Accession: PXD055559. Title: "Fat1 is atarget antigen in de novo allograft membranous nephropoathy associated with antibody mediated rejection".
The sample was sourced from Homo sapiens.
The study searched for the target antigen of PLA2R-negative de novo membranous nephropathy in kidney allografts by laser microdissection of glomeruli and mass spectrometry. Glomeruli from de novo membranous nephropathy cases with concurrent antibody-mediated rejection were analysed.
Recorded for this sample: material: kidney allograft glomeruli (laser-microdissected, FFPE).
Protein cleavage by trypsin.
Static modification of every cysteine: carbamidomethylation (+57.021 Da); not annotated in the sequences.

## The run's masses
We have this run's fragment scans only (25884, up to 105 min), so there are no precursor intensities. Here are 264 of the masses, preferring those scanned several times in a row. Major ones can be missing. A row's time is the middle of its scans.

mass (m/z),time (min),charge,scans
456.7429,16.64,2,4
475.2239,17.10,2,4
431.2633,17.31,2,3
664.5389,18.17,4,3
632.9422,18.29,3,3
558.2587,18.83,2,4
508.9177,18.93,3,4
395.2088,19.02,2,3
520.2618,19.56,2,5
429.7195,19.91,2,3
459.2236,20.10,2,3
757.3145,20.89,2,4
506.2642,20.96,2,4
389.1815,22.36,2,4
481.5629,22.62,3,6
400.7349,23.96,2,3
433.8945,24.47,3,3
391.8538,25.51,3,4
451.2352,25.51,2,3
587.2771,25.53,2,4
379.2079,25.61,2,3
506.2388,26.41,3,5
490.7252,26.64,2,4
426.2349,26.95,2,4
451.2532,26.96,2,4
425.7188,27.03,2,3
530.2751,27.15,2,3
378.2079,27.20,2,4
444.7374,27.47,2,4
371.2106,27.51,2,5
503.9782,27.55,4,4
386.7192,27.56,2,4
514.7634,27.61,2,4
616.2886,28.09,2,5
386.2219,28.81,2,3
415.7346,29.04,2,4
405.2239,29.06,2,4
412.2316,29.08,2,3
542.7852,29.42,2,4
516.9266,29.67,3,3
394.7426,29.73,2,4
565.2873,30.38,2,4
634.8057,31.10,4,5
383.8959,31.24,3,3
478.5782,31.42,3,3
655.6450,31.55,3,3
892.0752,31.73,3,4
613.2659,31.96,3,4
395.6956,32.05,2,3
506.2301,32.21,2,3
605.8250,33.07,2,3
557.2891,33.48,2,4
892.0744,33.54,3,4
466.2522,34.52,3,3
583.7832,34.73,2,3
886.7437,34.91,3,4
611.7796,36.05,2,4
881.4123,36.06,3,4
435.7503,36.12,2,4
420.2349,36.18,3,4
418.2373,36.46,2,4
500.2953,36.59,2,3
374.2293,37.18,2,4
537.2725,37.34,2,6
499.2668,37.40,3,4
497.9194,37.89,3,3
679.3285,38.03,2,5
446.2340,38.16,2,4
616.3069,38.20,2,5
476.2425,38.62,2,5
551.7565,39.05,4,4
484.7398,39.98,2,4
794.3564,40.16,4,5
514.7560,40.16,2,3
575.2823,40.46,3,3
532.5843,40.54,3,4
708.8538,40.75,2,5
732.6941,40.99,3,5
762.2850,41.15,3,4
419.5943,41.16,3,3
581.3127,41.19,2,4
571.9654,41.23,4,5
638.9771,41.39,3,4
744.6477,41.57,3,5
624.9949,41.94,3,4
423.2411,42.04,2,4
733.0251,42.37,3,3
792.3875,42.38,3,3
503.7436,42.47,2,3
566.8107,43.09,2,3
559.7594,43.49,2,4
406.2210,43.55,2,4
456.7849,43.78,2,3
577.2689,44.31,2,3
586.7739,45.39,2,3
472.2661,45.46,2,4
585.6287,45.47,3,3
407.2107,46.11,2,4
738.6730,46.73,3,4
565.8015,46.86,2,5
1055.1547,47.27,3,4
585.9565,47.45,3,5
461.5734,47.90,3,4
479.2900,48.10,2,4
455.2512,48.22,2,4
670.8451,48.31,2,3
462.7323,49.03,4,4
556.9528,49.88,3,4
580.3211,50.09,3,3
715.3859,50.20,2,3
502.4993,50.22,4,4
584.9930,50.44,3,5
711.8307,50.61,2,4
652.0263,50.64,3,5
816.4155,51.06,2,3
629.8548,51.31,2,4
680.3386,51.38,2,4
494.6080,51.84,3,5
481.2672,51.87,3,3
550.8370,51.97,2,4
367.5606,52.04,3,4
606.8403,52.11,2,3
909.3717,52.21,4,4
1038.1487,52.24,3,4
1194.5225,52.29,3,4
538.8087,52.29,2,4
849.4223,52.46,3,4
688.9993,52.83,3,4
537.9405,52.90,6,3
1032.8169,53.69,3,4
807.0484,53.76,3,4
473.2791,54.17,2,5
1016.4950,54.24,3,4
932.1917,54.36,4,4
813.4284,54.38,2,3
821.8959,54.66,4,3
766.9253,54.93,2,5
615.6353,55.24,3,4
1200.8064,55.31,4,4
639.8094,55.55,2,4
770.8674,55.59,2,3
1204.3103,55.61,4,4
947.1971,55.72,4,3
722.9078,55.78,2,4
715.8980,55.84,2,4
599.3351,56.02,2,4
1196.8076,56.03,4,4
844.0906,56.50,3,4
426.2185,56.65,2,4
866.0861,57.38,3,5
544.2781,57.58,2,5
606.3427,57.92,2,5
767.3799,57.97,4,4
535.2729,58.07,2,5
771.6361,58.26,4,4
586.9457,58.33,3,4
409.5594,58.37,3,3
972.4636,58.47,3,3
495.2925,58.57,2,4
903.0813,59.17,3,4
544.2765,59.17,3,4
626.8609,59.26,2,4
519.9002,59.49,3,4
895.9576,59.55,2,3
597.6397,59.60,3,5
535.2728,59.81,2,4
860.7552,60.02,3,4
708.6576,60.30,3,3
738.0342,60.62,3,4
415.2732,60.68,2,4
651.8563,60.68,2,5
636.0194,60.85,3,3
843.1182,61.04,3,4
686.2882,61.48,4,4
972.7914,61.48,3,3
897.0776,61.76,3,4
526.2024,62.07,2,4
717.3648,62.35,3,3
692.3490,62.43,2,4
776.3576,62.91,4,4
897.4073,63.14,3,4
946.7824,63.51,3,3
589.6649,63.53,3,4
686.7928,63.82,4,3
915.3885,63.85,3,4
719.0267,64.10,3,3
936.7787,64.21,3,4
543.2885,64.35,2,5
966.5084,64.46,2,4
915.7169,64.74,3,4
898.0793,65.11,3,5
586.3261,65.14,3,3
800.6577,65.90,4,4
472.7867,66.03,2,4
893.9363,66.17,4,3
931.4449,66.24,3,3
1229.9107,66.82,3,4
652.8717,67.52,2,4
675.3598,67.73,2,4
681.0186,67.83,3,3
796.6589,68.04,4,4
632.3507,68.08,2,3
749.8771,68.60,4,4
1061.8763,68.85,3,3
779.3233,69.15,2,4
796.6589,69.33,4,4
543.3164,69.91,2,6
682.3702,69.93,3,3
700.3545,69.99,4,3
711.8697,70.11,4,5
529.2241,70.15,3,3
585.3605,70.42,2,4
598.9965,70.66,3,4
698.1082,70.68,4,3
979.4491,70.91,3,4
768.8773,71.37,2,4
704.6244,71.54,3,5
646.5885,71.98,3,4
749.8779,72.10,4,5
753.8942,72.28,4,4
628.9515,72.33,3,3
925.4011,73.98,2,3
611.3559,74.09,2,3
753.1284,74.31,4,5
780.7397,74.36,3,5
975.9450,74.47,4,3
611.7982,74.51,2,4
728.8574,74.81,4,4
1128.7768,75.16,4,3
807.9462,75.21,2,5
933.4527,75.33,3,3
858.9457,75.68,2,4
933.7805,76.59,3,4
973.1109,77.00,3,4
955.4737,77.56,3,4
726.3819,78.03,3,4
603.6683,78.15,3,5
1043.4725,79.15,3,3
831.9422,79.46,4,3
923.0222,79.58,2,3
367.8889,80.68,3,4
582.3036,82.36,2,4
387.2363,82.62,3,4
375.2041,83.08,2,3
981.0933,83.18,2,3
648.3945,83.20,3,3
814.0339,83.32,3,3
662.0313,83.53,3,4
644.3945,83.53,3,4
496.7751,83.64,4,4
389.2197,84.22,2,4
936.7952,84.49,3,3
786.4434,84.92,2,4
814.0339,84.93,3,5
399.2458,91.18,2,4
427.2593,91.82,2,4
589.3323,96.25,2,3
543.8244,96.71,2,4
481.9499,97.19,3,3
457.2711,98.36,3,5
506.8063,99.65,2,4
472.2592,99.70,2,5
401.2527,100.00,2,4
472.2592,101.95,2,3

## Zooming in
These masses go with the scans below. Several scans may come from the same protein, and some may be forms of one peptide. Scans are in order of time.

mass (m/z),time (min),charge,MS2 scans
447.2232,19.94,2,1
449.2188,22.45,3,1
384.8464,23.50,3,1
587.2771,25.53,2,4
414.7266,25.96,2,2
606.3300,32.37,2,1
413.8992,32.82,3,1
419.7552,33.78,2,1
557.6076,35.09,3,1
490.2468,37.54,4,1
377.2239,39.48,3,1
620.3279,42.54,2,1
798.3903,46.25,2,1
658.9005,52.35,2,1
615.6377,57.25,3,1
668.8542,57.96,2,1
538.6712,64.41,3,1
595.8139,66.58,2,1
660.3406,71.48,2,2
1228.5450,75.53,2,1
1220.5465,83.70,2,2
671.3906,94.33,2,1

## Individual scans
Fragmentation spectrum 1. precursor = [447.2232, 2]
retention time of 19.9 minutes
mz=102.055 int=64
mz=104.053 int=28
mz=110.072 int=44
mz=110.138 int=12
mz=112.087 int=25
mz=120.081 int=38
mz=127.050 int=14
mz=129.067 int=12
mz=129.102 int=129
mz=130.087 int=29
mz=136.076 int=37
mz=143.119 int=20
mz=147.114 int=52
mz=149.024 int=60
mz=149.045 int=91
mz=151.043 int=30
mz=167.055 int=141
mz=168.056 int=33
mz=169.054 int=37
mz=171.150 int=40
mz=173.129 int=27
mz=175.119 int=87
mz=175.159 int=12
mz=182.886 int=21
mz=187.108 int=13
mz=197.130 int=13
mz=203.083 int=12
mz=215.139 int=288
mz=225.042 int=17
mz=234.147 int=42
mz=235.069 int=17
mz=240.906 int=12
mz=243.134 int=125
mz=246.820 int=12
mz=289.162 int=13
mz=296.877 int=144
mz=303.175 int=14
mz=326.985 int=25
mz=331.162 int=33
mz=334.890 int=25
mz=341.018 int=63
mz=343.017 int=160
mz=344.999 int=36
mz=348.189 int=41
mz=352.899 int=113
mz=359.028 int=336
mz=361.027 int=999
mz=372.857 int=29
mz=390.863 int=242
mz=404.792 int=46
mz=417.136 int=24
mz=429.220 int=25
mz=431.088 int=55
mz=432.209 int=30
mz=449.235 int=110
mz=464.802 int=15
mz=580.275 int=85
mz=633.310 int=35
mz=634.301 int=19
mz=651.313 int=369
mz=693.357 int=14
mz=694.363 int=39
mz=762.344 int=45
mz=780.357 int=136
Peak identities:
147.114	y1 +K
234.147	y2 +S
348.189	y3 +N
449.235	y4 +T
580.275	y5 +M
651.313	y6 +A
780.357	y7 +E
243.134	b2 +LE
129.102	y1-H2O
130.087	y1-NH3
331.162	y3-NH3
432.209	y4-NH3
633.310	y6-H2O
762.344	y7-H2O
215.139	a2
102.055	imm E
104.053	imm M
Hits:
#1 LEAMTNSK	99%
Source protein: Vinculin (VCL, P18206)

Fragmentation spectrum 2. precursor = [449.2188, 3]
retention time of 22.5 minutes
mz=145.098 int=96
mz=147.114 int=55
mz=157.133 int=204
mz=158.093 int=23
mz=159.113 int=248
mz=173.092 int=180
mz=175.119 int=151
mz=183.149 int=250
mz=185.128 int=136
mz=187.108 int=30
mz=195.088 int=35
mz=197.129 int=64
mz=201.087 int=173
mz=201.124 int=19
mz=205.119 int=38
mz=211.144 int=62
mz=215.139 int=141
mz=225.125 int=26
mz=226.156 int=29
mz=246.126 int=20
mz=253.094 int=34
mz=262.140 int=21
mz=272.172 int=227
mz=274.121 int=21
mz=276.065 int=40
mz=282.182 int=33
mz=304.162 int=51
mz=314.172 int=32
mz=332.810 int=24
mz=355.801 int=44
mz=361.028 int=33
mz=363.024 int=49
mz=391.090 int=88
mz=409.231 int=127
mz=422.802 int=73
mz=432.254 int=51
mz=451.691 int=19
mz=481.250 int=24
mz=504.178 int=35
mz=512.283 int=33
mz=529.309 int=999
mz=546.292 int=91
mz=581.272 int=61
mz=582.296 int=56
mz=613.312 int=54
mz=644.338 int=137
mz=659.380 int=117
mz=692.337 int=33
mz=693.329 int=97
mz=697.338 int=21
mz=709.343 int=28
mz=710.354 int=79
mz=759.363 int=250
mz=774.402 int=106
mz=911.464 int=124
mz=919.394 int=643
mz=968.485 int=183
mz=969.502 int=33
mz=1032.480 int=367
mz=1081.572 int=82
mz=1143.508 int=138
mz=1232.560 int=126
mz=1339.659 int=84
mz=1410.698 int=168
Peak identities:
175.119	y1 +R
304.162	y2 +E
432.254	y3 +K
529.309	y4 +P
644.338	y5 +D
759.363	y6 +D
919.394	y7 +C
1032.480	y8 +L
1232.560	y10 +AE
185.128	b2 +IA
314.172	b3 +E
158.093	y1-NH3
512.283	y4-NH3
451.691	y7-NH3(2+)
1143.508	y9-H2O
157.133	a2
173.092	AE-CO internal
201.087	AE internal
226.156	PK internal
246.126	LC-CO internal
274.121	LC internal
276.065	CD internal
391.090	CDD internal
504.178	LCDD internal
Hits:
#1 IAELCDDPKER	99%
Source protein: Vinculin (VCL, P18206)

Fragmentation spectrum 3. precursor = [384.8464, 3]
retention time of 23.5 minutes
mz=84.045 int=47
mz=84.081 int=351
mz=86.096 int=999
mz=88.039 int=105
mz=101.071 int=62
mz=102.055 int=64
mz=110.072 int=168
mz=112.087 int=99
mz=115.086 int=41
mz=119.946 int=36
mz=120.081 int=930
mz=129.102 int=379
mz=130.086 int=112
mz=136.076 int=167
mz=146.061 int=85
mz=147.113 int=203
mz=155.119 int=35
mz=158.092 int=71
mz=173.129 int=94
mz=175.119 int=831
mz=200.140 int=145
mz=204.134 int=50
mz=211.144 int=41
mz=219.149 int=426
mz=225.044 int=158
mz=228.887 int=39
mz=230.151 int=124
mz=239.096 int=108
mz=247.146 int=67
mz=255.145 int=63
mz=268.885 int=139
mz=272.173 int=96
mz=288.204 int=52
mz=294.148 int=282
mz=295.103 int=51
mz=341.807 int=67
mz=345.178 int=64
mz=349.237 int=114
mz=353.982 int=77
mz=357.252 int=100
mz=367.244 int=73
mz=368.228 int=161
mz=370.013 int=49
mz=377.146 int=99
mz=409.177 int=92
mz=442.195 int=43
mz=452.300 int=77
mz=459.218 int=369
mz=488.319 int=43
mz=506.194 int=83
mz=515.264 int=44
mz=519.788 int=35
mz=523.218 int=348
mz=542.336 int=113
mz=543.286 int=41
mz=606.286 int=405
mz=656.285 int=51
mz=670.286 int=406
Peak identities: -
Hits: unknown

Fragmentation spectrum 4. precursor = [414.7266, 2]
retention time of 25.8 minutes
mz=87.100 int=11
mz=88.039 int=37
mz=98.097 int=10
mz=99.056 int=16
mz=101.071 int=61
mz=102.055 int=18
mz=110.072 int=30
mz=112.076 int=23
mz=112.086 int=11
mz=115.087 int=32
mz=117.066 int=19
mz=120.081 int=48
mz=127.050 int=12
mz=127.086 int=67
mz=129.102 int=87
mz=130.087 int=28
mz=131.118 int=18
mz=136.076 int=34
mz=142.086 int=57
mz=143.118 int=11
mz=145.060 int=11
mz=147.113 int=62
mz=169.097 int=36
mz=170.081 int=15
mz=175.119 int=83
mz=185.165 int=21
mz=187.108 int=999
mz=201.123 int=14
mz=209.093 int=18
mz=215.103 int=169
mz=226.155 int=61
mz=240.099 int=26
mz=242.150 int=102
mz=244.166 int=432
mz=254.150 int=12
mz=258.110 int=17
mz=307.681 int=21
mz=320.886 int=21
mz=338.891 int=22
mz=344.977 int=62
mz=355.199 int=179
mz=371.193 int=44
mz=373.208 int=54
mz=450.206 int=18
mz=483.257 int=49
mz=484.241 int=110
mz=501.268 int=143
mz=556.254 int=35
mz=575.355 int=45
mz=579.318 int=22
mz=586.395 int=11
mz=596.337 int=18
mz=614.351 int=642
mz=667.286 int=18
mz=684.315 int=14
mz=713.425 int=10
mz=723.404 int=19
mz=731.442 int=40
Peak identities:
147.113	y1 +K
244.166	y2 +P
373.208	y3 +E
501.268	y4 +Q
614.351	y5 +L
307.681	y5(2+)
713.425	y6 +V
215.103	b2 +DV
129.102	y1-H2O
130.087	y1-NH3
226.155	y2-H2O
355.199	y3-H2O
483.257	y4-H2O
484.241	y4-NH3
596.337	y5-H2O
88.039	a1
187.108	a2
240.099	QE-H2O internal
242.150	LQ internal
258.110	QE internal
371.193	LQE internal
101.071	imm Q
102.055	imm E
Hits:
#1 DVLQEPK	99%
Source protein: Neprilysin (MME, P08473)

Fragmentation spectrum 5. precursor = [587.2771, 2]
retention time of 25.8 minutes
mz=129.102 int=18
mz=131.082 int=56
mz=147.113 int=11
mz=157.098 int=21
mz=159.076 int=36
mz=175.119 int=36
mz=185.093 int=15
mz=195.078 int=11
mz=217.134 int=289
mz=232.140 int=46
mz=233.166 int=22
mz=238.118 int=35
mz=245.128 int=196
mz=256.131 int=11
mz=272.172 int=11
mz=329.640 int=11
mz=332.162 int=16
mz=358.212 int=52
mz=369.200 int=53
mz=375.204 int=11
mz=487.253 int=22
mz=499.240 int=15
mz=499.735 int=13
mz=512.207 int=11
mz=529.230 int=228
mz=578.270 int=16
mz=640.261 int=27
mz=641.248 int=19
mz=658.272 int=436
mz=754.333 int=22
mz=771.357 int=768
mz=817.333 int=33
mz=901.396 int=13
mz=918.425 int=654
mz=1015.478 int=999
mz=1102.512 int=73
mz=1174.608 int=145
Peak identities:
175.119	y1 +R
232.140	y2 +G
369.200	y3 +H
529.230	y4 +C
658.272	y5 +E
329.640	y5(2+)
771.357	y6 +L
918.425	y7 +F
1015.478	y8 +P
1102.512	y9 +S
159.076	b2 +AS
256.131	b3 +P
512.207	y4-NH3
640.261	y5-H2O
641.248	y5-NH3
754.333	y6-NH3
901.396	y7-NH3
499.240	y8-H2O(2+)
238.118	b3-H2O
131.082	a2
578.270	p-H2O(2+)
157.098	SP-CO internal
185.093	SP internal
217.134	PF-CO internal
245.128	PF internal
332.162	SPF internal
358.212	PFL internal
487.253	PFLE internal
Hits:
#1 ASPFLECHGR	95%
Source protein: Collagen alpha-3(IV) chain (COL4A3, Q01955)

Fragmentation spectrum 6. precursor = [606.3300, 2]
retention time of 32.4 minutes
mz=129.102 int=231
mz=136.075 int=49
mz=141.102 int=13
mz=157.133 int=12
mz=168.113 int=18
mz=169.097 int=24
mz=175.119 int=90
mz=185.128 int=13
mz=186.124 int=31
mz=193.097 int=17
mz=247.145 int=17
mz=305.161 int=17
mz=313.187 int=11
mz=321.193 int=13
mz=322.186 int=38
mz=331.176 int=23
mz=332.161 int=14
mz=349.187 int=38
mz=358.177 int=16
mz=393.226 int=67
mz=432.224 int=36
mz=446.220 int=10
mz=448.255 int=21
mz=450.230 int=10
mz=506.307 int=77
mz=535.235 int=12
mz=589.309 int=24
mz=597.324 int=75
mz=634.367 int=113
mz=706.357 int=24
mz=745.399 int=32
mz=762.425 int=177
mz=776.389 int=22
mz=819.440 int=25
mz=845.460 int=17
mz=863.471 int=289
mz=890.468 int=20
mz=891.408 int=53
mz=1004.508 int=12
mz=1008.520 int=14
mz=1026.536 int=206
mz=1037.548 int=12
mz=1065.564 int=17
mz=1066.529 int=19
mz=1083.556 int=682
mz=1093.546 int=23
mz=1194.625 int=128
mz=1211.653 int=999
Peak identities:
175.119	y1 +R
322.186	y2 +F
393.226	y3 +A
506.307	y4 +L
634.367	y5 +Q
762.425	y6 +Q
863.471	y7 +T
1026.536	y8 +Y
1083.556	y9 +G
186.124	b2 +KG
349.187	b3 +Y
450.230	b4 +T
706.357	b6 +QQ
819.440	b7 +L
890.468	b8 +A
1037.548	b9 +F
305.161	y2-NH3
745.399	y6-NH3
845.460	y7-H2O
1008.520	y8-H2O
1065.564	y9-H2O
1066.529	y9-NH3
168.113	b2-H2O
169.097	b2-NH3
331.176	b3-H2O
332.161	b3-NH3
432.224	b4-H2O
321.193	a3
597.324	p-H2O(2+)
1211.653	p
157.133	LA-CO internal
185.128	LA internal
313.187	QLA internal
136.075	imm Y
Hits:
#1 KGYTQQLAFR	99%
Source protein: Complement C3 (C3, P01024)

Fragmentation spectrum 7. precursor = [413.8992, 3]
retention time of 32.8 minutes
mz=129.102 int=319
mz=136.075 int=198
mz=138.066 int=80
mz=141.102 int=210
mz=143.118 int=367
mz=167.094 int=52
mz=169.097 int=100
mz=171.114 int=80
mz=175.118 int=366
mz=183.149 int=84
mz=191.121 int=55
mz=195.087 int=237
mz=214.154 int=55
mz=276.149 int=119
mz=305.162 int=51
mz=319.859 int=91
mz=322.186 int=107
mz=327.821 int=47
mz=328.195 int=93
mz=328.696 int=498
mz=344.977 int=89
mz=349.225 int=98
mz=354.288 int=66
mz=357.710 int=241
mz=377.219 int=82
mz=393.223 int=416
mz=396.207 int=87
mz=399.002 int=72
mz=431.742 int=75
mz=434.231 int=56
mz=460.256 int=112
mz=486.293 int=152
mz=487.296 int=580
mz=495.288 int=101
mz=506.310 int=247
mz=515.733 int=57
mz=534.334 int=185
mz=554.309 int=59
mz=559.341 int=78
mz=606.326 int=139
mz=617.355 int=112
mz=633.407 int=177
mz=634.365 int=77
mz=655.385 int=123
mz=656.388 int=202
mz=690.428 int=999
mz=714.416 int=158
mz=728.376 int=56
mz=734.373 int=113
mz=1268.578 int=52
Against scan 6, this peptide measures about 28.03 Da heavier. The peaks in common include scan 6's y1, y2, y3, y4 and y5. Shifted by that mass: scan 6's b2 to 214.154, b3 to 377.219, b6 to 734.373.
Peak identities:
175.118	y1 +R
322.186	y2 +F
393.223	y3 +A
506.310	y4 +L
634.365	y5 +Q
214.154	b2 +K(+28.03)G
377.219	b3 +Y
606.326	b5 +TQ
734.373	b6 +Q
305.162	y2-NH3
460.256	b4-H2O
349.225	a3
136.075	imm Y
Hits:
#1 K(+28.03)GYTQQLAFR	60%
#2 something unlisted	40%
Source protein: Complement C3 (C3, P01024), if the peptide is right

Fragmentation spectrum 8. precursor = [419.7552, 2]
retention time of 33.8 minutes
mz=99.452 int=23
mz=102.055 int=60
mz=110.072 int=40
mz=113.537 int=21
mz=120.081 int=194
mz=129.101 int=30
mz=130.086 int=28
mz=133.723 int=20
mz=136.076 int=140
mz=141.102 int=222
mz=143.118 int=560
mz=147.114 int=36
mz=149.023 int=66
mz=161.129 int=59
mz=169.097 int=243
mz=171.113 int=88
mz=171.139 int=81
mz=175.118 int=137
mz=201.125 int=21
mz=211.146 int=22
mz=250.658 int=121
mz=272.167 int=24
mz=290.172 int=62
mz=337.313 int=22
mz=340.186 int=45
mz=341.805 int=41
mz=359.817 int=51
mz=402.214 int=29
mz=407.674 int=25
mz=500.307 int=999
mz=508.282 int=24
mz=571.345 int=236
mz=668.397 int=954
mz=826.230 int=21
Peak identities:
147.114	y1 +K
290.172	y2 +E(+14.02)
500.307	y4 +PI
250.658	y4(2+)
571.345	y5 +A
668.397	y6 +P
171.113	b2 +GL
129.101	y1-H2O
130.086	y1-NH3
143.118	a2
141.102	PA-CO internal
169.097	PA internal
211.146	LP internal
Hits:
#1 GLPAPIE(+14.02)K	60%
#2 GLPAPIEK(+14.02)	30%
The peaks do not settle the modification site.
Source protein: Immunoglobulin heavy constant gamma 2 (IGHG2, P01859) (or a close relative)

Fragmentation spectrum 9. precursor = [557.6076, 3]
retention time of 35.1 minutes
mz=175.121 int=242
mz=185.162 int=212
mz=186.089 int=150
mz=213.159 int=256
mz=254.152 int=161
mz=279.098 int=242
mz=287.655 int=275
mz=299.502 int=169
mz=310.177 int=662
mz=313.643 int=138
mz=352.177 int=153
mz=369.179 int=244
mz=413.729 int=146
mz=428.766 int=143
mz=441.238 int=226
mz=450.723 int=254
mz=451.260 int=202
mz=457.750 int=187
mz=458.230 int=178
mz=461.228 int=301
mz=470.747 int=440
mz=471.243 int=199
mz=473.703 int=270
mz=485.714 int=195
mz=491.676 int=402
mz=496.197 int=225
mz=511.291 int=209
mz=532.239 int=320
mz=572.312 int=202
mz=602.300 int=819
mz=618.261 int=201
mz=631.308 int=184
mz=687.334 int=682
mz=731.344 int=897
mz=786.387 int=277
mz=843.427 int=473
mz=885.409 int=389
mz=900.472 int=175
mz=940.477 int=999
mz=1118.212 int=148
Peak identities: -
Hits: unassigned

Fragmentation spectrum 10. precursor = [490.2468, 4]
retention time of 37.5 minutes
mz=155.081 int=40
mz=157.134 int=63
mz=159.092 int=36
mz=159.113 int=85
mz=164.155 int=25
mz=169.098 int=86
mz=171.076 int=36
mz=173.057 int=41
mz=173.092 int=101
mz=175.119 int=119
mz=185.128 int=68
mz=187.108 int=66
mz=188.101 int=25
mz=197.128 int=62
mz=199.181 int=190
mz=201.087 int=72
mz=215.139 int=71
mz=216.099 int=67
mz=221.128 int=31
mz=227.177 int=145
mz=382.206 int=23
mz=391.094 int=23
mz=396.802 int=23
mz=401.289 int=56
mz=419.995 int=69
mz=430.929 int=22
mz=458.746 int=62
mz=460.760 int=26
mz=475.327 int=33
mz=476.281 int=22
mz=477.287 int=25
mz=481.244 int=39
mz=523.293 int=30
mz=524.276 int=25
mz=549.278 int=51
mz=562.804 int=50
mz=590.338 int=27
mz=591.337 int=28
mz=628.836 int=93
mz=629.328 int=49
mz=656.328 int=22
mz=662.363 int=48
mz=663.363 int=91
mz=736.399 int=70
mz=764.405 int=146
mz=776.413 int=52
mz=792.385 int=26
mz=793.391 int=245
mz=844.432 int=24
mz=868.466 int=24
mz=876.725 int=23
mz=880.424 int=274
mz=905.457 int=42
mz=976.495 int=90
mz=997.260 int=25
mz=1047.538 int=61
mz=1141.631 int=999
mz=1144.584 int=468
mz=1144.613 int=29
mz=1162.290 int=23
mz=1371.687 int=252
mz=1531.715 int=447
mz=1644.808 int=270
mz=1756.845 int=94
Against scan 2, the neutral mass is about 612.32 Da heavier. Shared peaks include that scan's b2 and y1. Moved by the same mass: scan 2's y4 to 1141.631 (y9 here), y6 to 1371.687 (y11 here), y7 to 1531.715 (y12 here), y8 to 1644.808 (y13 here).
Peak identities:
175.119	y1 +R
401.289	y3 +IL
458.746	y7(2+)
1141.631	y9 +PK
628.836	y10(2+) +D
1371.687	y11 +D
1531.715	y12 +C
1644.808	y13 +L
185.128	b2 +IA
562.804	y9-NH3(2+)
157.134	a2
173.092	AE-CO internal
199.181	IL-CO internal
201.087	AE internal
227.177	IL internal
391.094	CDD internal
Hits:
#1 IAELCDDPKERDDILR	99%
Source protein: Vinculin (VCL, P18206)

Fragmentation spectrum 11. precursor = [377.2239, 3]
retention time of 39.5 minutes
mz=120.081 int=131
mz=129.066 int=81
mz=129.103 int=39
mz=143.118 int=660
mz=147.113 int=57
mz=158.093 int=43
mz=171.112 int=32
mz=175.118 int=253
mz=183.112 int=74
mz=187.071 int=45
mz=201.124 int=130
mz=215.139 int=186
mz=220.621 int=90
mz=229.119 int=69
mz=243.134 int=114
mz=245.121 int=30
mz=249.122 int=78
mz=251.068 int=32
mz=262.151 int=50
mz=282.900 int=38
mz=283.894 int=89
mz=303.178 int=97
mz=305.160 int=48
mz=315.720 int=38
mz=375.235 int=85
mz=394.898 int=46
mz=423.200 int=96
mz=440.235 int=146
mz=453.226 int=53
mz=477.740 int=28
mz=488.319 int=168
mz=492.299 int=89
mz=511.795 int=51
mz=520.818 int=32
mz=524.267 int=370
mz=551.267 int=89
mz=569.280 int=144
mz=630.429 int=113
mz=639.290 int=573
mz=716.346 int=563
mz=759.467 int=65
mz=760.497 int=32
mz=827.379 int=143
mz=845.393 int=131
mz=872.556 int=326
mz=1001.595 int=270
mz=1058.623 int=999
Peak identities:
175.118	y1 +R
262.151	y2 +S
375.235	y3 +I
488.319	y4 +I
630.429	y5 +K(+14.02)
315.720	y5(2+)
759.467	y6 +E
872.556	y7 +L
1001.595	y8 +E
1058.623	y9 +G
129.066	b2 +AG
158.093	y1-NH3
245.121	y2-NH3
492.299	y8-H2O(2+)
Hits:
#1 AGELEK(+14.02)IISR	90%
Source protein: Collagen alpha-3(IV) chain (COL4A3, Q01955)

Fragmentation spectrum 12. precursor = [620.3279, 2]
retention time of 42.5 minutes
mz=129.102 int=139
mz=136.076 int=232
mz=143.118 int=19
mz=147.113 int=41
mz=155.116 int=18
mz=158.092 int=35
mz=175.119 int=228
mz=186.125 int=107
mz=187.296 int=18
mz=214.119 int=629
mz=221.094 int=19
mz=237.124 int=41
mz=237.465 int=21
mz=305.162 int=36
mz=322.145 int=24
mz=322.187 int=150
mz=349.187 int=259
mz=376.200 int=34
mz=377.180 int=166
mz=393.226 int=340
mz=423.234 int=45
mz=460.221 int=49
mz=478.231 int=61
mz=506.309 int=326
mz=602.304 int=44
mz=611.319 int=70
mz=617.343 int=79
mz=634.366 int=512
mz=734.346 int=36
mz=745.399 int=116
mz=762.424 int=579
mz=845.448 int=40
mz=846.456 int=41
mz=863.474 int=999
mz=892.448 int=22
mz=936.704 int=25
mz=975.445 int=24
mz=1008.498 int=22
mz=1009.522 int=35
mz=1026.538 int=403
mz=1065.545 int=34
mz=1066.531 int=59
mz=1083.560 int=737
Compared with scan 6, the neutral mass is about 28.00 Da heavier. Shared peaks include scan 6's y2, y3, y4, y5, y6, y7, y8 and y9. Moved by the same mass: scan 6's b2 to 214.119, b3 to 377.180, b4 to 478.231, b6 to 734.346, b9 to 1065.545.
Peak identities:
175.119	y1 +R
322.187	y2 +F
393.226	y3 +A
506.309	y4 +L
634.366	y5 +Q
762.424	y6 +Q
863.474	y7 +T
1026.538	y8 +Y
1083.560	y9 +G
214.119	b2 +K(+27.99)G
377.180	b3 +Y
478.231	b4 +T
734.346	b6 +QQ
1065.545	b9 +LAF
158.092	y1-NH3
305.162	y2-NH3
376.200	y3-NH3
617.343	y5-NH3
745.399	y6-NH3
846.456	y7-NH3
423.234	y7-H2O(2+)
1009.522	y8-NH3
1066.531	y9-NH3
460.221	b4-H2O
129.102	a1
186.125	a2
349.187	a3
611.319	p-H2O(2+)
221.094	GY internal
136.076	imm Y
Hits:
#1 K(+27.99)GYTQQLAFR	85%
#2 (+27.99)-KGYTQQLAFR	5%
The peaks do not settle the modification site.
Source protein: Complement C3 (C3, P01024)

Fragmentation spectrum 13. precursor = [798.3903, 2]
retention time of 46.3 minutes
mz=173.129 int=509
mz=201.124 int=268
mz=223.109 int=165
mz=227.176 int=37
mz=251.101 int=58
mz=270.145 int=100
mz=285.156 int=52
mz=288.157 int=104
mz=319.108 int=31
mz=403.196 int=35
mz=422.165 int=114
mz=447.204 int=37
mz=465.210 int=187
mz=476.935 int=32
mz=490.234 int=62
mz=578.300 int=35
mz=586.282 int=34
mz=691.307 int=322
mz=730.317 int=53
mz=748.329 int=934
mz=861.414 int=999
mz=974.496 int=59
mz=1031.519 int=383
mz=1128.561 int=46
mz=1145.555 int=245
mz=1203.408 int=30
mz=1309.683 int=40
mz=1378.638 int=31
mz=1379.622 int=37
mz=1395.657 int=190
Peak identities:
465.210	y4
691.307	y6 +PE
748.329	y7 +G
861.414	y8 +L
974.496	y9 +I
1031.519	y10 +G
1145.555	y11 +N
1395.657	y13 +SY
201.124	b2 +TV
288.157	b3 +S
447.204	y4-H2O
730.317	y7-H2O
1378.638	y13-NH3
270.145	b3-H2O
173.129	a2
223.109	SY-CO internal
227.176	IL internal
251.101	SY internal
285.156	NGI internal
319.108	CGT internal
422.165	SYNG internal
Hits:
#1 TVSYNGILGPECGTK	99%
Source protein: Protein-glutamine gamma-glutamyltransferase 2 (TGM2, P21980)

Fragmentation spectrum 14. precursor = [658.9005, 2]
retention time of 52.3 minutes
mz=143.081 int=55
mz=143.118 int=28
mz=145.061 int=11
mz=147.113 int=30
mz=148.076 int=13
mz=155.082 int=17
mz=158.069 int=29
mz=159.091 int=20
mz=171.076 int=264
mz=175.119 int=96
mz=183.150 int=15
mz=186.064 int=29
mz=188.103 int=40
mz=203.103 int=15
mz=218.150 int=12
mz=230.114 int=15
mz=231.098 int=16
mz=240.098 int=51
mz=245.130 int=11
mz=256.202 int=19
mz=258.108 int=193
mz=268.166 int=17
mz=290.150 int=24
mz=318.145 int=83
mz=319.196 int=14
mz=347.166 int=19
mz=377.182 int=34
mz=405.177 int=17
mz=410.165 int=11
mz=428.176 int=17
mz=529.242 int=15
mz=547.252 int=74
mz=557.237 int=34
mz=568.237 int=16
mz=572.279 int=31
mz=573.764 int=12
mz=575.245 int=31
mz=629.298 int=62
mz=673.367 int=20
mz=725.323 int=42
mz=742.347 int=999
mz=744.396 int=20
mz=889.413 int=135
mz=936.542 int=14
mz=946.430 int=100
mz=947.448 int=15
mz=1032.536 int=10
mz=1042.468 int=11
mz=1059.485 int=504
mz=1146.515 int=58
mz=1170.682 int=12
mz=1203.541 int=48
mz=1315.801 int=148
Peak identities:
147.113	y1 +K
218.150	y2 +A
319.196	y3 +T
936.542	y8
155.082	b2 +GP
268.166	b3 +L
1170.682	b11
Hits:
#1 GPLLNK(+14.02)FLTTAK	35%
#2 something unlisted	65%
Source protein: Complement C3 (C3, P01024), if the peptide is right

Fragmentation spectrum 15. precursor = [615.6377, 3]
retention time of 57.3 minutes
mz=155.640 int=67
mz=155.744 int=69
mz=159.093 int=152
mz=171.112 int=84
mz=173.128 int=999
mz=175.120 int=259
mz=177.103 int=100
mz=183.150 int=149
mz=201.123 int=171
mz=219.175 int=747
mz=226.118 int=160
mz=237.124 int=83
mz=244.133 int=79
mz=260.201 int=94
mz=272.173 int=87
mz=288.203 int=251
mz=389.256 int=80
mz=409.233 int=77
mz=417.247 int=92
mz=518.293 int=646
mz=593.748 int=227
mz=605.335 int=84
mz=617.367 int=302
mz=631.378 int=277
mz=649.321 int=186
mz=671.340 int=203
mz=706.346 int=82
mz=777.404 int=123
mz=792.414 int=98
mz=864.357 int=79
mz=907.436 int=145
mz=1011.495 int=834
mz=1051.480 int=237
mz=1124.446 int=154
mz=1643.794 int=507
Peak identities:
175.120	y1 +R
288.203	y2 +L
417.247	y3 +E
518.293	y4 +T
631.378	y5 +I
389.256	b3 +K(+14.02)VF
617.367	b5 +LD
777.404	b6 +C
1051.480	b8 +CN
Hits:
#1 K(+14.02)VFLDCCNYITELR	85%
#2 something unlisted	15%
Source protein: Complement C3 (C3, P01024)

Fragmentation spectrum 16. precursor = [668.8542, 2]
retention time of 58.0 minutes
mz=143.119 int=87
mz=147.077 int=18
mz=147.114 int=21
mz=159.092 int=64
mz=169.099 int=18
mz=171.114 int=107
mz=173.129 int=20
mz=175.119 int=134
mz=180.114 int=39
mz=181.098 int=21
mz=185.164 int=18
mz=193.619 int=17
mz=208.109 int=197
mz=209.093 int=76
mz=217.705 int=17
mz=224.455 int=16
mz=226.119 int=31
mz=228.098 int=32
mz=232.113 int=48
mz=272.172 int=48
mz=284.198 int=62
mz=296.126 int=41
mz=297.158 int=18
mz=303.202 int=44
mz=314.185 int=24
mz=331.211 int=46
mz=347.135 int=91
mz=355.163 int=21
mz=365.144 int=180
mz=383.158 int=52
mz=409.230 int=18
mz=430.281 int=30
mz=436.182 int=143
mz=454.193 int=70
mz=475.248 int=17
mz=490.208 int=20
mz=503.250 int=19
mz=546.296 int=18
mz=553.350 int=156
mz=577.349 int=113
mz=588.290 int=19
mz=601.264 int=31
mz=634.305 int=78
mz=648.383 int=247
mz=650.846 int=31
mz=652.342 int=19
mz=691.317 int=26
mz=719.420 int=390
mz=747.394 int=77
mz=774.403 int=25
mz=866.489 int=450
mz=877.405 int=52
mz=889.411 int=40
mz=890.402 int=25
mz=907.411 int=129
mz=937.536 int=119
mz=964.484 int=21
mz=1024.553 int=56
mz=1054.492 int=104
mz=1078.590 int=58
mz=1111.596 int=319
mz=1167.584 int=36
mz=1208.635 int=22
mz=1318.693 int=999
Peak identities:
175.119	y1 +R
331.211	y2 +K(+27.99)
430.281	y3 +V
577.349	y4 +F
648.383	y5 +A
719.420	y6 +A
866.489	y7 +F
937.536	y8 +A
1024.553	y9 +S
1111.596	y10 +S
1208.635	y11 +P
226.119	b2 +QP
314.185	y2-NH3
208.109	b2-H2O
209.093	b2-NH3
296.126	b3-NH3
383.158	b4-NH3
454.193	b5-NH3
601.264	b6-NH3
889.411	b9-H2O
890.402	b9-NH3
Hits:
#1 QPSSAFAAFVK(+27.99)R	90%
Source protein: Complement C3 (C3, P01024)

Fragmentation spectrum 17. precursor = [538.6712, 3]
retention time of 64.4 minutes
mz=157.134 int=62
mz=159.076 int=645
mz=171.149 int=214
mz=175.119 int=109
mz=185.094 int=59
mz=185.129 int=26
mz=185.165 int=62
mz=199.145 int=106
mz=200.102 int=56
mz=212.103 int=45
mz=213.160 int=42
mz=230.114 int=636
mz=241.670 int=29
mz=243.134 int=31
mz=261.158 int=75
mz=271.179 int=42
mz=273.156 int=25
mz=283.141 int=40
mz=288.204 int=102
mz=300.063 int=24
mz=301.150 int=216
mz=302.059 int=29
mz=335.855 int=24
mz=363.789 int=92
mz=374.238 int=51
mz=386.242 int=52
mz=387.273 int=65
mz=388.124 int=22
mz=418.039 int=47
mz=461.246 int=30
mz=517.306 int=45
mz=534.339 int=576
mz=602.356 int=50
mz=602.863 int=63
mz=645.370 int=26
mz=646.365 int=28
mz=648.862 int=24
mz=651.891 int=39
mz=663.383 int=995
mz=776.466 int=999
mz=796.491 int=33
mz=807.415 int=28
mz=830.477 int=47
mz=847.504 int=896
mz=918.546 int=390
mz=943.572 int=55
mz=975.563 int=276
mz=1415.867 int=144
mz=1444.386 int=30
Peak identities: -
Hits: unassigned

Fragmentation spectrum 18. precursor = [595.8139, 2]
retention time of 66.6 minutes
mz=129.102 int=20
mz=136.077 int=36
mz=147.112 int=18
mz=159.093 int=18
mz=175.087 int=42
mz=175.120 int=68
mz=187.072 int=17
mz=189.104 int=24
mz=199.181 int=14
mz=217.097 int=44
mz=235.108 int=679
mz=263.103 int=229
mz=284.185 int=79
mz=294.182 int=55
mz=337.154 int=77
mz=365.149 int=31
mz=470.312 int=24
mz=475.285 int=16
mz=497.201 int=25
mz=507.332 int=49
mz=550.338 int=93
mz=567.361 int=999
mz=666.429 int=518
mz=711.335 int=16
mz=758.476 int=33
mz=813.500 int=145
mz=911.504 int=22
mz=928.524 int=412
Peak identities:
175.120	y1 +R
470.312	y4 +PVV
567.361	y5 +P
284.185	y5(2+)
666.429	y6 +V
813.500	y7 +F
928.524	y8 +D
263.103	b2 +DF
550.338	y5-NH3
911.504	y8-NH3
235.108	a2
294.182	VPP internal
Hits:
#1 DFDFVPPVVR	99%
Source protein: Complement C3 (C3, P01024)

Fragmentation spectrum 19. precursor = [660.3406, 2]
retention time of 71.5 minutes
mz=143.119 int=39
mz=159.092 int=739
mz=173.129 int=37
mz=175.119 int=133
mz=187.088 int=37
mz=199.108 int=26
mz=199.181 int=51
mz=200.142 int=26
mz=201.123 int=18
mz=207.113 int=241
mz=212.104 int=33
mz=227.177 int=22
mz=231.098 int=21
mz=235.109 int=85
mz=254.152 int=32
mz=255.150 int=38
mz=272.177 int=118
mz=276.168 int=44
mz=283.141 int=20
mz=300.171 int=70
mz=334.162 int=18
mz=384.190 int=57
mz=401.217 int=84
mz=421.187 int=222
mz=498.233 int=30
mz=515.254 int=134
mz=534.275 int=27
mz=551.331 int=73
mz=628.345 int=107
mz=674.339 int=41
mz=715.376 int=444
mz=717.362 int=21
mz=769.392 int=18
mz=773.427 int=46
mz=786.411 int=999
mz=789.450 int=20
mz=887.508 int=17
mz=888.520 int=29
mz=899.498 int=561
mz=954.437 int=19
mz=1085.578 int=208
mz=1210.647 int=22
Peak identities:
175.119	y1 +R
401.217	y3 +PE
515.254	y4 +N
628.345	y5 +L
715.376	y6 +S
786.411	y7 +A
899.498	y8 +L
1085.578	y9 +W
235.109	b2 +SF
421.187	b3 +W
534.275	b4 +L
384.190	y3-NH3
498.233	y4-NH3
769.392	y7-NH3
674.339	b6-H2O
207.113	a2
173.129	SL-CO internal
201.123	SL internal
212.104	NP internal
272.177	WL-CO internal
300.171	WL internal
159.092	imm W
Hits:
#1 SFWLASLNPER	99%
Source protein: Collagen alpha-3(IV) chain (COL4A3, Q01955)

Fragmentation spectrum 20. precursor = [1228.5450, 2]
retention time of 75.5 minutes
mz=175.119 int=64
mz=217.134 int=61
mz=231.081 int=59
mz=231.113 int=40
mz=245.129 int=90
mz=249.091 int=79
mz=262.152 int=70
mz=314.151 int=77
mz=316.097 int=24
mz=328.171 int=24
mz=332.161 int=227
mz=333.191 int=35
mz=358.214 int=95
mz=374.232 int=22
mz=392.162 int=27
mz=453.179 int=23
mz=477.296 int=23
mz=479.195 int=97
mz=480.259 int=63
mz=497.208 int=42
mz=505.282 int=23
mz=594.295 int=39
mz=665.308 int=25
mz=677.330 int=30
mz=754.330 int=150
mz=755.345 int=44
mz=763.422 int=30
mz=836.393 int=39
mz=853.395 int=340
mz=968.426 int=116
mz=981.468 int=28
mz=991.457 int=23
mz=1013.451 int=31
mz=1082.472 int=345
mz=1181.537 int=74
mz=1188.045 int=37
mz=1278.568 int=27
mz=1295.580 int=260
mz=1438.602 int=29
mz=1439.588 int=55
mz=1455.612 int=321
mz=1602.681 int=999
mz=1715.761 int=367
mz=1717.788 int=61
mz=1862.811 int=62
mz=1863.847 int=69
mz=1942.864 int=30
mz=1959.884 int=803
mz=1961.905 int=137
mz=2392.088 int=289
Peak identities:
175.119	y1 +R
262.152	y2 +S
333.191	y3 +A
480.259	y4 +F
594.295	y5 +N
754.330	y6 +C
853.395	y7 +V
968.426	y8 +D
1082.472	y9 +N
1181.537	y10 +V
1295.580	y11 +N
1455.612	y12 +C
1602.681	y13 +F
1715.761	y14 +L
1959.884	y16 +PF
497.208	b4
1942.864	y16-NH3
231.113	b2-H2O
332.161	b3-H2O
479.195	b4-H2O
677.330	b6-CH4SO
217.134	PF-CO internal
231.081	TM(+15.99)-H2O internal
245.129	PF internal
249.091	TM(+15.99) internal
358.214	PFL internal
392.162	M(+15.99)PF internal
505.282	PFLF internal
665.308	PFLFC internal
Hits:
#1 FTTM(+15.99)PFLFCNVNDVCNFASR	99%
Source protein: Collagen alpha-3(IV) chain (COL4A3, Q01955)

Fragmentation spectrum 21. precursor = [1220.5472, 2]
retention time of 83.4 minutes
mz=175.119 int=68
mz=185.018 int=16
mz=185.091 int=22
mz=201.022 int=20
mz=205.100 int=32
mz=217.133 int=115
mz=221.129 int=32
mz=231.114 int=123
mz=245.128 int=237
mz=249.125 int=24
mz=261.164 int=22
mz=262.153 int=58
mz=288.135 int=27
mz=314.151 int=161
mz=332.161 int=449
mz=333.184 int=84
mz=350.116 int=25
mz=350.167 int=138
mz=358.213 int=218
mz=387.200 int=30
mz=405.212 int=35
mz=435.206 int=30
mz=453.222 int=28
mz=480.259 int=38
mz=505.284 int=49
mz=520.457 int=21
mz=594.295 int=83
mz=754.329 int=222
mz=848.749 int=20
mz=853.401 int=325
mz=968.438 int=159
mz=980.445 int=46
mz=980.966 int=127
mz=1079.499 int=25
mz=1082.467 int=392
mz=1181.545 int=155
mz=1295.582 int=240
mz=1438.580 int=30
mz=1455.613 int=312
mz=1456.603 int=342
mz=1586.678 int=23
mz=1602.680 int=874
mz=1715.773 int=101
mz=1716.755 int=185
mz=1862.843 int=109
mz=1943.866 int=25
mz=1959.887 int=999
Compared with scan 20, this peptide measures about 16.00 Da lighter. Recurring here: scan 20's y8, y9, y10, y11, y12, y13, y14 and y16.
Peak identities:
175.119	y1 +R
262.153	y2 +S
333.184	y3 +A
480.259	y4 +F
594.295	y5 +N
754.329	y6 +C
853.401	y7 +V
968.438	y8 +D
1082.467	y9 +N
1181.545	y10 +V
1295.582	y11 +N
1455.613	y12 +C
1602.680	y13 +F
1715.773	y14 +L
1862.843	y15 +F
1959.887	y16 +P
980.445	y16(2+)
249.125	b2 +FT
350.167	b3 +T
245.128	y2-NH3
1438.580	y12-NH3
231.114	b2-H2O
332.161	b3-H2O
221.129	a2
358.213	PFL internal
505.284	PFLF internal
Hits:
#1 FTTMPFLFCNVNDVCNFASR	99%
Source protein: Collagen alpha-3(IV) chain (COL4A3, Q01955)

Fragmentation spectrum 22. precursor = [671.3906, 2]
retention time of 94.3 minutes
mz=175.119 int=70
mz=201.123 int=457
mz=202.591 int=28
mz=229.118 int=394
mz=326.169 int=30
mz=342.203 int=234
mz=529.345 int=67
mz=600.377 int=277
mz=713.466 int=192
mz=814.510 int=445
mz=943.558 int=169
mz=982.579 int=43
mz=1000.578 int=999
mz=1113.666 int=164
Peak identities:
175.119	y1 +R
529.345	y4 +QLI
600.377	y5 +A
713.466	y6 +L
814.510	y7 +T
943.558	y8 +E
1000.578	y9 +G
1113.666	y10 +L
229.118	b2 +DL
342.203	b3 +L
982.579	y9-H2O
201.123	a2
Hits:
#1 DLLGETLAQLIR	99%
Source protein: Glutathione hydrolase 5 proenzyme (GGT5, P36269)

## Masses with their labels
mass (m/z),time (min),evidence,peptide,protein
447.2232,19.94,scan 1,LEAMTNSK,VCL
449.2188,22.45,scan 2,IAELCDDPKER,VCL
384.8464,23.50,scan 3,unknown,-
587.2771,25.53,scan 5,ASPFLECHGR,COL4A3
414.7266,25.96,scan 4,DVLQEPK,MME
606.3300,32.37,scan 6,KGYTQQLAFR,C3
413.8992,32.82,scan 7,K(+28.03)GYTQQLAFR (uncertain),"C3, if the peptide is right"
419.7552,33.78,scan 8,GLPAPIE(+14.02)K (site uncertain),IGHG2 (or a close relative)
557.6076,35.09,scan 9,unknown,-
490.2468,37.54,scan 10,IAELCDDPKERDDILR,VCL
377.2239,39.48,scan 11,AGELEK(+14.02)IISR,COL4A3
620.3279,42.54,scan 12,K(+27.99)GYTQQLAFR (site uncertain),C3
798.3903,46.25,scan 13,TVSYNGILGPECGTK,TGM2
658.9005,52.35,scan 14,GPLLNK(+14.02)FLTTAK (only a guess),"C3, if the peptide is right"
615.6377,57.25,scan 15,K(+14.02)VFLDCCNYITELR,C3
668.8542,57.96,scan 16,QPSSAFAAFVK(+27.99)R,C3
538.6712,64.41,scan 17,unknown,-
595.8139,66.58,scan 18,DFDFVPPVVR,C3
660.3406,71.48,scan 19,SFWLASLNPER,COL4A3
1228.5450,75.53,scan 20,FTTM(+15.99)PFLFCNVNDVCNFASR,COL4A3
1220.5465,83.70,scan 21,FTTMPFLFCNVNDVCNFASR,COL4A3
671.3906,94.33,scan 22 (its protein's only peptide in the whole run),DLLGETLAQLIR,GGT5 (rests on one peptide)

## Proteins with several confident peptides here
- Scans 1, 2 and 10: 3 peptides of Vinculin (VCL, P18206). These scans cover residues 374-381 and 418-433 of its 1134 residues.
- Scans 5, 11, 19, 20 and 21: 4 peptides of Collagen alpha-3(IV) chain (COL4A3, Q01955). These scans cover residues 1497-1516, 1610-1619, 1630-1640 and 1652-1661 of its 1670 residues.
- Scans 6, 12, 15, 16 and 18: 4 peptides of Complement C3 (C3, P01024). These scans cover residues 722-735, 1051-1072 and 1245-1254 of its 1663 residues. Scans 7 and 14 may belong here too.